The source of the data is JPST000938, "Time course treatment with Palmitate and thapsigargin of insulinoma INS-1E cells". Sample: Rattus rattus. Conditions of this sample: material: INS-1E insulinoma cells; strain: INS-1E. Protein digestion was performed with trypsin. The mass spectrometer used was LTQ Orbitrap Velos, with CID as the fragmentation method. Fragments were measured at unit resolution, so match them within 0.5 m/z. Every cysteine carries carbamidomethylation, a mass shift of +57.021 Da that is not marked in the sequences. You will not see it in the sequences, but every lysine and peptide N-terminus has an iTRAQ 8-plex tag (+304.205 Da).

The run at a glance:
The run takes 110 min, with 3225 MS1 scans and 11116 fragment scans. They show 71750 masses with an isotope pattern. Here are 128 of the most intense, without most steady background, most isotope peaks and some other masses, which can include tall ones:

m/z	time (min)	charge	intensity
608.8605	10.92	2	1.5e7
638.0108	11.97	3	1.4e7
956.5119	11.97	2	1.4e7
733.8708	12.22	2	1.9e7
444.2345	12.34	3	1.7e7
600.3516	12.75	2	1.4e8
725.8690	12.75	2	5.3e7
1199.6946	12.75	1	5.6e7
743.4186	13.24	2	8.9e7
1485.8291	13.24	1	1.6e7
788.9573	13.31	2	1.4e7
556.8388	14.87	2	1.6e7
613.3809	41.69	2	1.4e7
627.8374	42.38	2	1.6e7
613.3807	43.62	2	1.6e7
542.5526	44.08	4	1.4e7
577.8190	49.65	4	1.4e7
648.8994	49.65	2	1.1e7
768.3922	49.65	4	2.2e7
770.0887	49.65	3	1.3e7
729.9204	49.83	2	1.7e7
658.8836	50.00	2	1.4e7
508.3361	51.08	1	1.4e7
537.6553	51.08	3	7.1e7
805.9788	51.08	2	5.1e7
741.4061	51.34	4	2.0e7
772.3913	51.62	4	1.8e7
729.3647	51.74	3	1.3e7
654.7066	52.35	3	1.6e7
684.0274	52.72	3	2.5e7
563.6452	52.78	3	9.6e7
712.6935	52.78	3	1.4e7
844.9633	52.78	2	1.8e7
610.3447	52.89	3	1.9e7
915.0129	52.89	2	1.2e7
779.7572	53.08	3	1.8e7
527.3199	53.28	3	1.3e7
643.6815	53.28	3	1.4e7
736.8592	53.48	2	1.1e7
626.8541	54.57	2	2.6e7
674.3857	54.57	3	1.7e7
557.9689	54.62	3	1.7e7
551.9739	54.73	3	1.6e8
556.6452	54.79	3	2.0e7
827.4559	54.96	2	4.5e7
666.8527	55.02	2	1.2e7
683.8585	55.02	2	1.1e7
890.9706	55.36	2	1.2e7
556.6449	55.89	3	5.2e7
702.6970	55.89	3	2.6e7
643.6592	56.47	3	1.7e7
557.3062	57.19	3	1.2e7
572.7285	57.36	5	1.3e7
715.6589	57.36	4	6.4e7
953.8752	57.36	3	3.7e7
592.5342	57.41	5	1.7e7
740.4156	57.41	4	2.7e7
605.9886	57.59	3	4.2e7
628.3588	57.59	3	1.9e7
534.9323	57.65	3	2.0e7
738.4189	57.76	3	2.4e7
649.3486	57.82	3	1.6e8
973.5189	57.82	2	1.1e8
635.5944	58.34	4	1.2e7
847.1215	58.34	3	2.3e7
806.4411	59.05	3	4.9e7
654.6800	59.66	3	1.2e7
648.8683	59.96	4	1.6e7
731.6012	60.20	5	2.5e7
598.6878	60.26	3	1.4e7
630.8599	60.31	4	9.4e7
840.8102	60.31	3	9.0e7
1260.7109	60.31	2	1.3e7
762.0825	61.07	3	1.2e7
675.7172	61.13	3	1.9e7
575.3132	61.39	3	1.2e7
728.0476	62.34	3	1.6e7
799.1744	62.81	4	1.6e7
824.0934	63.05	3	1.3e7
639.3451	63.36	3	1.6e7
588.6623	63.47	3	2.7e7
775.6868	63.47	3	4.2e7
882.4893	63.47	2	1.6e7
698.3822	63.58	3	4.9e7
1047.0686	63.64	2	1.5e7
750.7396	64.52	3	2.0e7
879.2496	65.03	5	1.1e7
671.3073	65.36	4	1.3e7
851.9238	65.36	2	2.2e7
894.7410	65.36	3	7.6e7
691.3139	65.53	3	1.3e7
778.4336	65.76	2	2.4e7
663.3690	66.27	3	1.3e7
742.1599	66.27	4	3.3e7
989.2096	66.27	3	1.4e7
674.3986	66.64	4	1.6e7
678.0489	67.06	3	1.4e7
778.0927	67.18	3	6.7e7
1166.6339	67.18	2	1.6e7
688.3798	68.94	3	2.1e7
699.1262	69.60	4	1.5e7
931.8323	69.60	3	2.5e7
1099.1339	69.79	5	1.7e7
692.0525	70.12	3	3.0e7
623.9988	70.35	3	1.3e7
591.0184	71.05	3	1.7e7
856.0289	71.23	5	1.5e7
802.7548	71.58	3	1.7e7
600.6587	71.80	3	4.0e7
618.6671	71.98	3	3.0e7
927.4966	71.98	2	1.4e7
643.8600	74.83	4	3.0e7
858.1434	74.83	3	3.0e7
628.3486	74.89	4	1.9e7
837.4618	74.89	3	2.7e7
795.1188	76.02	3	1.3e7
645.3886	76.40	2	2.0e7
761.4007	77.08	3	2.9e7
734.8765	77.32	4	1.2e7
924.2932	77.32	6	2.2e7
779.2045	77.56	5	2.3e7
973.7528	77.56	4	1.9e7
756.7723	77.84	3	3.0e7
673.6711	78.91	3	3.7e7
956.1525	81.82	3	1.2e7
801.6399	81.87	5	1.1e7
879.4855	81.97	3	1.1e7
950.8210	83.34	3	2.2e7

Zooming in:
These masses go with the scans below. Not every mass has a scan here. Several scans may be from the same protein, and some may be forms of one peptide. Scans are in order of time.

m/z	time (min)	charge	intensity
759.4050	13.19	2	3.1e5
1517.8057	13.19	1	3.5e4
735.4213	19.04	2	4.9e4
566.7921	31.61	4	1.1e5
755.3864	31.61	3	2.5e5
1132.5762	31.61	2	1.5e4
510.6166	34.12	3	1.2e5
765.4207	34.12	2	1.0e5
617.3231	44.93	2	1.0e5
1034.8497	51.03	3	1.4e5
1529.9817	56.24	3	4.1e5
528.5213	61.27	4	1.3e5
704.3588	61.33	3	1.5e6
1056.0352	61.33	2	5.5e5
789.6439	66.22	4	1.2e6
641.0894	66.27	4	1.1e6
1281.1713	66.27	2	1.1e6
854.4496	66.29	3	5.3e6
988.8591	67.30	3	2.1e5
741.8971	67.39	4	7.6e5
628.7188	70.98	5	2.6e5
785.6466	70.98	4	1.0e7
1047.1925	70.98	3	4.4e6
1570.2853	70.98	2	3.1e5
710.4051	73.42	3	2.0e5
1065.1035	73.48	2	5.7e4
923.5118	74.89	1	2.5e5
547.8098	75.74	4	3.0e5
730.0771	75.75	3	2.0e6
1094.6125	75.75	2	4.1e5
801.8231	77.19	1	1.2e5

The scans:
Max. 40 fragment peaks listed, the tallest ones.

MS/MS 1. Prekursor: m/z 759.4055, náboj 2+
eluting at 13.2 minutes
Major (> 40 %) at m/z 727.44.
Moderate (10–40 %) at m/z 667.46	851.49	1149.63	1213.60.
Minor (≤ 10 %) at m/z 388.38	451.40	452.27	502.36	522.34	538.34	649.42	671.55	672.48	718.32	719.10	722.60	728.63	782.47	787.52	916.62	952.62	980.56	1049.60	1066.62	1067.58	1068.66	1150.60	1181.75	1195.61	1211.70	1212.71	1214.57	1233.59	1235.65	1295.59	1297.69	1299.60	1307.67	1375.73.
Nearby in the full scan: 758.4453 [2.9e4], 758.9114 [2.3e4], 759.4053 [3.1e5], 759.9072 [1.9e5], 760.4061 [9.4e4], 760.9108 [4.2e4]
Fragment matches: 451.40 [y1 +K], 667.46 [y3 +ES], 782.47 [y4 +D], 952.62 [y6 +GL], 1066.62 [y7 +N], 452.27 [b1 +M[+15.9949]], 851.49 [b5], 980.56 [b6 +E], 1067.58 [b7 +S], 649.42 [y3-H2O], 718.32 [b4-H2O]
Interpretation: M[+15.9949]NGLDESK (99%)

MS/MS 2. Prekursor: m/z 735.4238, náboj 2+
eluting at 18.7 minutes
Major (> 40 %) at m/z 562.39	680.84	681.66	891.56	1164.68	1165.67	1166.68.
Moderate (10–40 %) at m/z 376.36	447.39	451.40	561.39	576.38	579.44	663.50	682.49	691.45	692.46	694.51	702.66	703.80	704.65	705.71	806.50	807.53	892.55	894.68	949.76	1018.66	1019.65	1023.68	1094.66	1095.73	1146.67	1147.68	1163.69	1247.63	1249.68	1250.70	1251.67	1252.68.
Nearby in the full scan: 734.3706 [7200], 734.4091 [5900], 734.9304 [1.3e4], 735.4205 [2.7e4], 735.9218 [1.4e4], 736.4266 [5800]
Fragment matches: 451.40 [y1 +K], 579.44 [y2 +Q], 694.51 [y3 +D], 807.53 [y4 +I], 894.68 [y5 +S], 1023.68 [y6 +E], 1094.66 [y7 +A], 376.36 [b1 +A], 447.39 [b2 +A], 576.38 [b3 +E], 663.50 [b4 +S], 891.56 [b6 +ID], 1019.65 [b7 +Q], 561.39 [y2-H2O], 562.39 [y2-NH3], 892.55 [b6 M+1], 1095.73 [y7 M+1]
Interpretation: AAESIDQK (99%)

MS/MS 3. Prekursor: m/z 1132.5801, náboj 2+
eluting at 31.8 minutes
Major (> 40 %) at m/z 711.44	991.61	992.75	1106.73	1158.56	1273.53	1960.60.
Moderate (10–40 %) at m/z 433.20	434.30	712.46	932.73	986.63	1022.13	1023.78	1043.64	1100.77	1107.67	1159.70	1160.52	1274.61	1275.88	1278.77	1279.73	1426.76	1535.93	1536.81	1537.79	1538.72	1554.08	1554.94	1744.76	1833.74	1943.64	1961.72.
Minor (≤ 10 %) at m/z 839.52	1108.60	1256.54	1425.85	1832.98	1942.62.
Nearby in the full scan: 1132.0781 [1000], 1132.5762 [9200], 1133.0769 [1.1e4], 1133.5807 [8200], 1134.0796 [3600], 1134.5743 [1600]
Fragment matches: 991.61 [y6], 1106.73 [y7 +D], 1278.77 [y9 +GD], 1425.85 [y10 +F], 1554.08 [y11 +Q], 433.20 [b1 +Q], 711.44 [b3 +YD], 839.52 [b4 +Q], 986.63 [b5 +F], 1043.64 [b6 +G], 1158.56 [b7 +D], 1273.53 [b8 +D], 1535.93 [y11-H2O], 1536.81 [y11-NH3], 1256.54 [b8-NH3], 712.46 [b3 M+1], 992.75 [y6 M+1], 1107.67 [y7 M+1], 1159.70 [b7 M+1], 1274.61 [b8 M+1], 1279.73 [y9 M+1], 1537.79 [y11-NH3 M+1], 1554.94 [y11 M+1]
Interpretation: QYDQFGDDKNQAAR (99%)

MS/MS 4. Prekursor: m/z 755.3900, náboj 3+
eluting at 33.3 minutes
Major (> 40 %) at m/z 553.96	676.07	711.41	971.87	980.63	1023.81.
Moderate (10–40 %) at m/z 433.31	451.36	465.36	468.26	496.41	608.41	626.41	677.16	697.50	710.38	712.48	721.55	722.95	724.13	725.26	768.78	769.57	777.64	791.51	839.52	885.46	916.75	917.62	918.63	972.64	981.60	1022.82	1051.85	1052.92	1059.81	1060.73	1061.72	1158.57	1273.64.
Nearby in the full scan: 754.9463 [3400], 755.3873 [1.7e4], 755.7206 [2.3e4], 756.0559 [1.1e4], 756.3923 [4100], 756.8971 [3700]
Same neutral mass as scan 3, at another charge, but 2 min later. Recurring here: that scan's b1, b3, b4, b7 and b8.
Fragment matches: 496.41 [y6²⁺], 553.96 [y7²⁺ +D], 777.64 [y11²⁺], 916.75 [y13²⁺ +YD], 433.31 [b1 +Q], 711.41 [b3 +YD], 839.52 [b4 +Q], 1158.57 [b7 +FGD], 1273.64 [b8 +D], 712.48 [b3 M+1]
Interpretation: QYDQFGDDKNQAAR (90%)

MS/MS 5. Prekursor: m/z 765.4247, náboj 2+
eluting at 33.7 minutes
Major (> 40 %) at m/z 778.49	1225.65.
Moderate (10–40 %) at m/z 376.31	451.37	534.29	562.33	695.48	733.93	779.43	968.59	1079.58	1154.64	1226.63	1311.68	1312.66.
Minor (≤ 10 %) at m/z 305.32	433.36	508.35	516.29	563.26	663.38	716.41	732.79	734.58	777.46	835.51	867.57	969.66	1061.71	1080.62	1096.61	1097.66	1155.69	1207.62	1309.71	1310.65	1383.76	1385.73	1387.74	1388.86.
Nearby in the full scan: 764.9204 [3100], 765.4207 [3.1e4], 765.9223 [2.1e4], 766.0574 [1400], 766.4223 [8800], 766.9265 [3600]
Fragment matches: 451.37 [y1 +K], 695.48 [y3 +PF], 867.57 [y5 +DG], 968.59 [y6 +T], 1097.66 [y7 +E], 1154.64 [y8 +G], 376.31 [b1 +A], 433.36 [b2 +G], 562.33 [b3 +E], 663.38 [b4 +T], 778.49 [b5 +D], 835.51 [b6 +G], 1079.58 [b8 +PF], 734.58 [y4-H2O], 1061.71 [b8-H2O], 534.29 [a3], 563.26 [b3 M+1], 779.43 [b5 M+1], 969.66 [y6 M+1], 1155.69 [y8 M+1]
Interpretation: AGETDGPFK (99%)

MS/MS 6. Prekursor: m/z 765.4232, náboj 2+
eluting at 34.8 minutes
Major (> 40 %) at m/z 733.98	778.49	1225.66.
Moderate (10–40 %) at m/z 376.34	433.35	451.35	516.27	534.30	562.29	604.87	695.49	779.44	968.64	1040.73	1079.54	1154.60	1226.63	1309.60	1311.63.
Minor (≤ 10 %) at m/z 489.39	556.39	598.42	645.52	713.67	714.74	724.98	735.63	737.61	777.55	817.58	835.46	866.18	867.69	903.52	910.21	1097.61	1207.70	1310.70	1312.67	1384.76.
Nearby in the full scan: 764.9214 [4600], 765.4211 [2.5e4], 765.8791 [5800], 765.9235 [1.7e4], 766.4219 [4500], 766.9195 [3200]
The same precursor as scan 5. Shared peaks include scan 5's b6, b8, y1, y3, y5, y6, y7 and y8.
Fragment matches: 451.35 [y1 +K], 598.42 [y2 +F], 695.49 [y3 +P], 867.69 [y5 +DG], 968.64 [y6 +T], 1097.61 [y7 +E], 1154.60 [y8 +G], 376.34 [b1 +A], 433.35 [b2 +G], 562.29 [b3 +E], 778.49 [b5 +TD], 835.46 [b6 +G], 1079.54 [b8 +PF], 534.30 [a3], 779.44 [b5 M+1]
Interpretation: AGETDGPFK (99%)

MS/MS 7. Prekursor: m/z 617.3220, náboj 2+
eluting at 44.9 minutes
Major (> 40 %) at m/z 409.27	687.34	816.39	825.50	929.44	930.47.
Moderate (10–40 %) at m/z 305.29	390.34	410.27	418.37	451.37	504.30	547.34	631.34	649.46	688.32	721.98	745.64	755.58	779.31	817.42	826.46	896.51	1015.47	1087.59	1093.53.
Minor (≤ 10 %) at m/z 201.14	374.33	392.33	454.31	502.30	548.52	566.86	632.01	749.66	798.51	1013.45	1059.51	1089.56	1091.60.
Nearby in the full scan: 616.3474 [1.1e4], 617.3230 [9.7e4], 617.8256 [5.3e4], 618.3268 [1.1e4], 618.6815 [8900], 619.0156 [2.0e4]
Fragment matches: 409.27 [y3 +AYR], 687.34 [y5 +YD], 816.39 [y6 +E], 418.37 [b1 +I], 547.34 [b2 +E], 825.50 [b4 +YD], 896.51 [b5 +A], 1059.51 [b6 +Y], 392.33 [y3-NH3], 798.51 [y6-H2O], 390.34 [a1], 410.27 [y3 M+1], 548.52 [b2 M+1], 688.32 [y5 M+1], 817.42 [y6 M+1], 826.46 [b4 M+1]
Interpretation: IEYDAYR (80%); alternatively LEYDAYR (20%)
The I/L forms fit the peaks equally well.

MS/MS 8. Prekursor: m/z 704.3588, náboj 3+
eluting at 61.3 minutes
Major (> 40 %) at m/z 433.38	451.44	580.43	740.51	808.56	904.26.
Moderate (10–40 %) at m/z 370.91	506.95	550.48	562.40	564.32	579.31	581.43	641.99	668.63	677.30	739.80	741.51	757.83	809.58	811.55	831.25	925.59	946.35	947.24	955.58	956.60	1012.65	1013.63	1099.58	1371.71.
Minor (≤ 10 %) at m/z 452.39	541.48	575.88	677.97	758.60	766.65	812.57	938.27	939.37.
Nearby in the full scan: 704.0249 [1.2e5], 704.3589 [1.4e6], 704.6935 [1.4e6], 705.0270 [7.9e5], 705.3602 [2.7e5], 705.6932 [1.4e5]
Fragment matches: 451.44 [y1 +K], 740.51 [y3 +CE], 370.91 [y3²⁺], 811.55 [y4 +A], 925.59 [y5 +N], 433.38 [b1 +Q], 808.56 [b4 +FLD], 955.58 [b5 +F], 1371.71 [b10], 641.99 [b9-H2O²⁺], 506.95 [y6²⁺ or b6²⁺], 541.48 [b7-H2O²⁺ or y7-H2O²⁺], 550.48 [y7²⁺ or b7²⁺], 562.40 [b2-H2O or y2-H2O], 580.43 [y2 or b2], 766.65 [y11²⁺ or b11²⁺], 831.25 [b12²⁺ or y12-H2O²⁺], 1012.65 [y6 or b6], 1099.58 [y7 or b7], 452.39 [y1 M+1], 741.51 [y3 M+1], 809.58 [b4 M+1], 812.57 [y4 M+1], 956.60 [b5 M+1]
Interpretation: QFLDFGSSNACEK (99%)

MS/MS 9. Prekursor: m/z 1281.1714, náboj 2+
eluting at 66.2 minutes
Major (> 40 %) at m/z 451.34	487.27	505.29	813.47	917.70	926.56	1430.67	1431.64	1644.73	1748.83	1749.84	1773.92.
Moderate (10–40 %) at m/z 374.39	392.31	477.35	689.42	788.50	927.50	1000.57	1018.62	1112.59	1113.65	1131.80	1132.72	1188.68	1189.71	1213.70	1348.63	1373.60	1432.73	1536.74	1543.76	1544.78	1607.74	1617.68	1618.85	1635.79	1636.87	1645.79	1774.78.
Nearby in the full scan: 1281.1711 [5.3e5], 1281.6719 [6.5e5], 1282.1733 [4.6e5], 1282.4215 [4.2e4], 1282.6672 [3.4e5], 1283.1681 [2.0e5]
Fragment matches: 451.34 [y1 +K], 813.47 [y4 +CSD], 926.56 [y5 +I], 1112.59 [y7 +SV], 1213.70 [y8 +T], 1373.60 [y9 +C], 1430.67 [y10 +G], 1543.76 [y11 +L], 1644.73 [y12 +T], 1773.92 [y13 +E], 392.31 [b1 +S], 505.29 [b2 +L], 689.42 [b4 +PS], 788.50 [b5 +V], 917.70 [b6 +E], 1018.62 [b7 +T], 1131.80 [b8 +L], 1188.68 [b9 +G], 1348.63 [b10 +C], 1536.74 [b12 +TS], 1635.79 [b13 +V], 1748.83 [b14 +I], 487.27 [b2-H2O], 1000.57 [b7-H2O], 1113.65 [b8-H2O], 477.35 [a2], 927.50 [y5 M+1], 1132.72 [b8 M+1], 1189.71 [b9 M+1], 1431.64 [y10 M+1], 1544.78 [y11 M+1], 1636.87 [b13 M+1], 1645.79 [y12 M+1], 1749.84 [b14 M+1], 1774.78 [y13 M+1]
Interpretation: SLPSVETLGCTSVICSDK (99%)

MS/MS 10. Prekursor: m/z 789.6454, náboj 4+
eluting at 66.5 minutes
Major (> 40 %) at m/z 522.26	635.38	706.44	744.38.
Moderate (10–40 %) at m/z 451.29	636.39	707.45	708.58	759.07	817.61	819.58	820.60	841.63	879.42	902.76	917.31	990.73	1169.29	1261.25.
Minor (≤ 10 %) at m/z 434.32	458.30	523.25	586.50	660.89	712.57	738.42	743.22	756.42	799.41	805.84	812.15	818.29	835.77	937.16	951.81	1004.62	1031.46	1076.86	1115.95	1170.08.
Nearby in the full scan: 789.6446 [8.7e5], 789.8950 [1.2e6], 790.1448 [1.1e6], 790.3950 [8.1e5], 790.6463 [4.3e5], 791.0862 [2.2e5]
Fragment matches: -
Interpretation: unassigned

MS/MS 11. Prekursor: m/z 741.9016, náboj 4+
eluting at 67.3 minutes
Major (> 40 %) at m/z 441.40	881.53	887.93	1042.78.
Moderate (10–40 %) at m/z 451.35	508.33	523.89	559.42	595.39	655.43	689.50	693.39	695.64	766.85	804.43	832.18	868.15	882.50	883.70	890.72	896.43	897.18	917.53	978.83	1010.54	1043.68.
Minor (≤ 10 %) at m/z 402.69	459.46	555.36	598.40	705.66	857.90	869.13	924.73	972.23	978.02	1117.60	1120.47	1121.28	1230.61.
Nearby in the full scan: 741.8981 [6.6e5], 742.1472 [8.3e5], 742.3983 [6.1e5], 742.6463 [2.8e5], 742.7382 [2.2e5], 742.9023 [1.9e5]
Fragment matches: 451.35 [y1 +K], 508.33 [y2 +G], 655.43 [y3 +M[+15.9949]], 881.53 [y5 +PE], 441.40 [y5²⁺], 1010.54 [y6 +E], 868.15 [y9²⁺ +KEY], 924.73 [y10²⁺ +L], 804.43 [b5], 917.53 [b6 +I], 459.46 [b6²⁺], 1117.60 [b8 +EA], 559.42 [b8²⁺], 1230.61 [b9 +L], 832.18 [b10²⁺ +K], 896.43 [b11²⁺ +E], 978.02 [b12²⁺ +Y], 1042.78 [b13²⁺ +E], 887.93 [b11-H2O²⁺ or b11-NH3²⁺], 882.50 [y5 M+1]
Interpretation: NAENAIEALKEYEPEM[+15.9949]GK (90%)

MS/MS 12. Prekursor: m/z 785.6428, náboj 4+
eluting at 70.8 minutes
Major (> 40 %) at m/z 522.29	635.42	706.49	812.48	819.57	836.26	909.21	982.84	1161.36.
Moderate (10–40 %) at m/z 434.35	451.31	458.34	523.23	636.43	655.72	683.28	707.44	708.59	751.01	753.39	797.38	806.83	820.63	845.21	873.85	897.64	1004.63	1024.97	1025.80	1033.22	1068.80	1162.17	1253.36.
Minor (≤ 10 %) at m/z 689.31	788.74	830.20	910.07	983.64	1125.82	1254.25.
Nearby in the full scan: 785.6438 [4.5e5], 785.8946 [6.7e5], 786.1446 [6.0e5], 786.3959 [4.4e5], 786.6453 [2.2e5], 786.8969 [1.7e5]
Fragment matches: 451.31 [y3 +M[+15.9949]ER], 522.29 [y4 +A], 635.42 [y5 +L], 706.49 [y6 +A], 819.57 [y7 +L], 1004.63 [y9 +NA], 434.35 [b1 +E], 788.74 [b8²⁺], 845.21 [b9²⁺ +L], 909.21 [b10²⁺ +Q], 982.84 [b11²⁺ +F], 1033.22 [b12²⁺ +T], 1068.80 [b13²⁺ +A], 1125.82 [b14²⁺ +N], 1161.36 [b15²⁺ +A], 1253.36 [b17²⁺ +LA], 523.23 [y4 M+1], 636.43 [y5 M+1], 707.44 [y6 M+1], 820.63 [y7 M+1]
Interpretation: EGM[+15.9949]TKDECLQFTANALALAM[+15.9949]ER (99%)

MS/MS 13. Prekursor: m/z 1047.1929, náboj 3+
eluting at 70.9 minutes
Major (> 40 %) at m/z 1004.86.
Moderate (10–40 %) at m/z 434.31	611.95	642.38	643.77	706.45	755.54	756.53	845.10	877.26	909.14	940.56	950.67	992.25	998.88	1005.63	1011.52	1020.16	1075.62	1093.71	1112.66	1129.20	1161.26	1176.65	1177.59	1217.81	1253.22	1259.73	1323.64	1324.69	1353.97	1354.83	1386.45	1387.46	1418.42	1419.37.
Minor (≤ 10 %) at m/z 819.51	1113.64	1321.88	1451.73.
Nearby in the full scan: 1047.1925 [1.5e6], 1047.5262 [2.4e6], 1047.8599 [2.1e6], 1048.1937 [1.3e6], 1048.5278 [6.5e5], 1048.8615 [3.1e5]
The same neutral mass as scan 12, at another charge and at about the same time. Shared peaks include that scan's b1, b9²⁺, b10²⁺, b15²⁺, b17²⁺, y6 and y7.
Fragment matches: 706.45 [y6], 819.51 [y7 +L], 1075.62 [y10 +ANA], 1176.65 [y11 +T], 1323.64 [y12 +F], 1451.73 [y13 +Q], 1353.97 [y21²⁺], 434.31 [b1 +E], 845.10 [b9²⁺], 909.14 [b10²⁺ +Q], 1161.26 [b15²⁺], 1217.81 [b16²⁺ +L], 1253.22 [b17²⁺ +A], 1177.59 [y11 M+1], 1324.69 [y12 M+1]
Interpretation: EGM[+15.9949]TKDECLQFTANALALAM[+15.9949]ER (99%)

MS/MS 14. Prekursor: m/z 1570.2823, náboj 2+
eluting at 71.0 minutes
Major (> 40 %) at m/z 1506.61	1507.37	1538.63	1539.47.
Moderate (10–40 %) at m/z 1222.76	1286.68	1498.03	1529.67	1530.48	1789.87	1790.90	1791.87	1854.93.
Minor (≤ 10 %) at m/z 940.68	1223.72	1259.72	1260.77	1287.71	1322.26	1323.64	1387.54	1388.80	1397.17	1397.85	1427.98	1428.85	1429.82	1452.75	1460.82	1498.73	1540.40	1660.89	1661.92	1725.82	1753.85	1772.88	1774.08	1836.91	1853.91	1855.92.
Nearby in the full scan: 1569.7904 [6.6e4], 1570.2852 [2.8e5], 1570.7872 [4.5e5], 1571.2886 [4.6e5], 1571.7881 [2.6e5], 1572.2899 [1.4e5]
Fragment matches: 1323.64 [y12], 1853.91 [y16], 1286.68 [b6], 1836.91 [y16-NH3], 1397.85 [b7-H2O], 1660.89 [a9], 1287.71 [b6 M+1]
Interpretation: EGM[+15.9949]TKDECLQFTANALALAM[+15.9949]ER (60%); alternatively none of these (40%)

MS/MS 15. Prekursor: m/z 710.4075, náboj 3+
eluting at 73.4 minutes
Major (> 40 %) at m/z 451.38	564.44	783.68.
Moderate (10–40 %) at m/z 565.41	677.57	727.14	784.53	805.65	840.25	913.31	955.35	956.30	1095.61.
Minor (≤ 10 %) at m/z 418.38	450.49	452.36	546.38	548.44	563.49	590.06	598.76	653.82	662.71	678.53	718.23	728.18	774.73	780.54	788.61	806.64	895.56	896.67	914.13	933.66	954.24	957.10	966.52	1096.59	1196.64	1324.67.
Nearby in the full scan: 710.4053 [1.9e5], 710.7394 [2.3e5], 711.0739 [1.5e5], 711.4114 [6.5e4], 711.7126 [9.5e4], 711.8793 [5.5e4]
Fragment matches: 451.38 [y1 +K], 564.44 [y2 +L], 677.57 [y3 +L], 805.65 [y4 +Q], 933.66 [y5 +Q], 418.38 [b1 +I], 546.38 [b2 +Q], 780.54 [b4 +SF], 895.56 [b5 +D], 966.52 [b6 +A], 1095.61 [b7 +E], 548.44 [b7²⁺], 1196.64 [b8 +T], 1324.67 [b9 +Q], 727.14 [b10²⁺ +Q], 783.68 [b11²⁺ +L], 840.25 [b12²⁺ +L], 788.61 [y4-NH3], 590.06 [b8-H2O²⁺], 718.23 [b10-H2O²⁺], 452.36 [y1 M+1], 565.41 [y2 M+1], 678.53 [y3 M+1], 806.64 [y4 M+1], 896.67 [b5 M+1], 1096.59 [b7 M+1]
Interpretation: IQSFDAETQQLLK (99%)

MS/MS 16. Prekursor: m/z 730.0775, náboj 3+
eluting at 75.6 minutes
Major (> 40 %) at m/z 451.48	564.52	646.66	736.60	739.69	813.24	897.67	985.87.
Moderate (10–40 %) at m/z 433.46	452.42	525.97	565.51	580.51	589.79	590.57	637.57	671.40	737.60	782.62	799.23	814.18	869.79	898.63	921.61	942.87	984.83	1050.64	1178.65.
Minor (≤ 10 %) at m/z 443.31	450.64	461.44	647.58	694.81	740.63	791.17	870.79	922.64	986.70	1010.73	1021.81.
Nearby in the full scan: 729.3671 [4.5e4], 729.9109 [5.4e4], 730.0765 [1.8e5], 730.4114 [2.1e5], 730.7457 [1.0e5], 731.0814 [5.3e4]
Fragment matches: 451.48 [y1 +K], 564.52 [y2 +L], 782.62 [y4 +AF], 897.67 [y5 +D], 1010.73 [y6 +I], 580.51 [b3 +GAF], 736.60 [b5 +GV], 921.61 [b7 +GQ], 461.44 [b7²⁺], 1050.64 [b8 +E], 525.97 [b8²⁺], 1178.65 [b9 +Q], 646.66 [b10²⁺ +I], 739.69 [b12²⁺ +DA], 813.24 [b13²⁺ +F], 433.46 [b2 or y1-H2O], 637.57 [b4 or b10-H2O²⁺], 869.79 [b14²⁺ or y13-H2O²⁺], 452.42 [y1 M+1], 565.51 [y2 M+1], 737.60 [b5 M+1], 898.63 [y5 M+1], 922.64 [b7 M+1]
Interpretation: GAFGVGQEQIDAFLK (99%)

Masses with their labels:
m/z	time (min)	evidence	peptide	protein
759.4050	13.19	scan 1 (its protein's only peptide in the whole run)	M[+15.9949]NGLDESK	Myo1b (rests on one peptide)
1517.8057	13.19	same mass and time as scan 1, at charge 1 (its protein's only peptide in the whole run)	M[+15.9949]NGLDESK	Myo1b (rests on one peptide)
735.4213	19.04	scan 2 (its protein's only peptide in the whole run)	AAESIDQK	Fnbp1 (rests on one peptide)
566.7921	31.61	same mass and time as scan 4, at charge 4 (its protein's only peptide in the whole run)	QYDQFGDDKNQAAR	Dnajb12 (rests on one peptide)
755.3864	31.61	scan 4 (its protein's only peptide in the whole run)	QYDQFGDDKNQAAR	Dnajb12 (rests on one peptide)
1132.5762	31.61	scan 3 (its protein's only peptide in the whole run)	QYDQFGDDKNQAAR	Dnajb12 (rests on one peptide)
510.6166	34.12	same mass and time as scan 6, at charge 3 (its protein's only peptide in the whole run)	AGETDGPFK	Mpdu1 (rests on one peptide)
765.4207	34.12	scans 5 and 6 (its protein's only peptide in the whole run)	AGETDGPFK	Mpdu1 (rests on one peptide)
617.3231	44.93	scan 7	IEYDAYR (I or L uncertain)	Arfip1 (or a close relative)
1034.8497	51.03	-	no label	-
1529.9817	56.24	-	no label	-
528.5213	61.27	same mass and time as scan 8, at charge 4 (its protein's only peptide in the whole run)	QFLDFGSSNACEK	Pdk2 (rests on one peptide)
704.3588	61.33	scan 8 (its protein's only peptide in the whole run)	QFLDFGSSNACEK	Pdk2 (rests on one peptide)
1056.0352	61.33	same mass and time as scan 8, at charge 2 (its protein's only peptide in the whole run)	QFLDFGSSNACEK	Pdk2 (rests on one peptide)
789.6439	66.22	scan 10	no label	-
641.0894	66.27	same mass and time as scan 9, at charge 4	SLPSVETLGCTSVICSDK	Atp2a2 (or a close relative)
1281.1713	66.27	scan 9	SLPSVETLGCTSVICSDK	Atp2a2 (or a close relative)
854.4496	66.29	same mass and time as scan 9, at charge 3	SLPSVETLGCTSVICSDK	Atp2a2 (or a close relative)
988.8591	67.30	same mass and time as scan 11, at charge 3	NAENAIEALKEYEPEM[+15.9949]GK	Atp2a2 (or a close relative)
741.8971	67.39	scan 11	NAENAIEALKEYEPEM[+15.9949]GK	Atp2a2 (or a close relative)
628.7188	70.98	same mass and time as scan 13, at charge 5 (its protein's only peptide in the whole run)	EGM[+15.9949]TKDECLQFTANALALAM[+15.9949]ER	Psmb6 (rests on one peptide)
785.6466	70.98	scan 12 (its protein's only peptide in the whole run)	EGM[+15.9949]TKDECLQFTANALALAM[+15.9949]ER	Psmb6 (rests on one peptide)
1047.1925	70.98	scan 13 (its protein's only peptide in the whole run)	EGM[+15.9949]TKDECLQFTANALALAM[+15.9949]ER	Psmb6 (rests on one peptide)
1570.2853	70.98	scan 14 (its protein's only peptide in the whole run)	EGM[+15.9949]TKDECLQFTANALALAM[+15.9949]ER (uncertain)	Psmb6, if the peptide is right (rests on one peptide)
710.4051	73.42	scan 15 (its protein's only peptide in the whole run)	IQSFDAETQQLLK	Mif4gd (rests on one peptide)
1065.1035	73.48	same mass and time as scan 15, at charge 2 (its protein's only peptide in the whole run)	IQSFDAETQQLLK	Mif4gd (rests on one peptide)
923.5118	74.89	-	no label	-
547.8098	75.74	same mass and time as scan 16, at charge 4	GAFGVGQEQIDAFLK	Cnot1
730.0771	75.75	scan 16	GAFGVGQEQIDAFLK	Cnot1
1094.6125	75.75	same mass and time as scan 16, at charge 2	GAFGVGQEQIDAFLK	Cnot1
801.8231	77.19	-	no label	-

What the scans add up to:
- Scans 9 and 11: 2 peptides of Sarcoplasmic/endoplasmic reticulum calcium ATPase 2 (Atp2a2, P11507, Rattus norvegicus). These scans cover residues 111-128 and 335-352 of its 1043 residues. Each could also come from a close relative.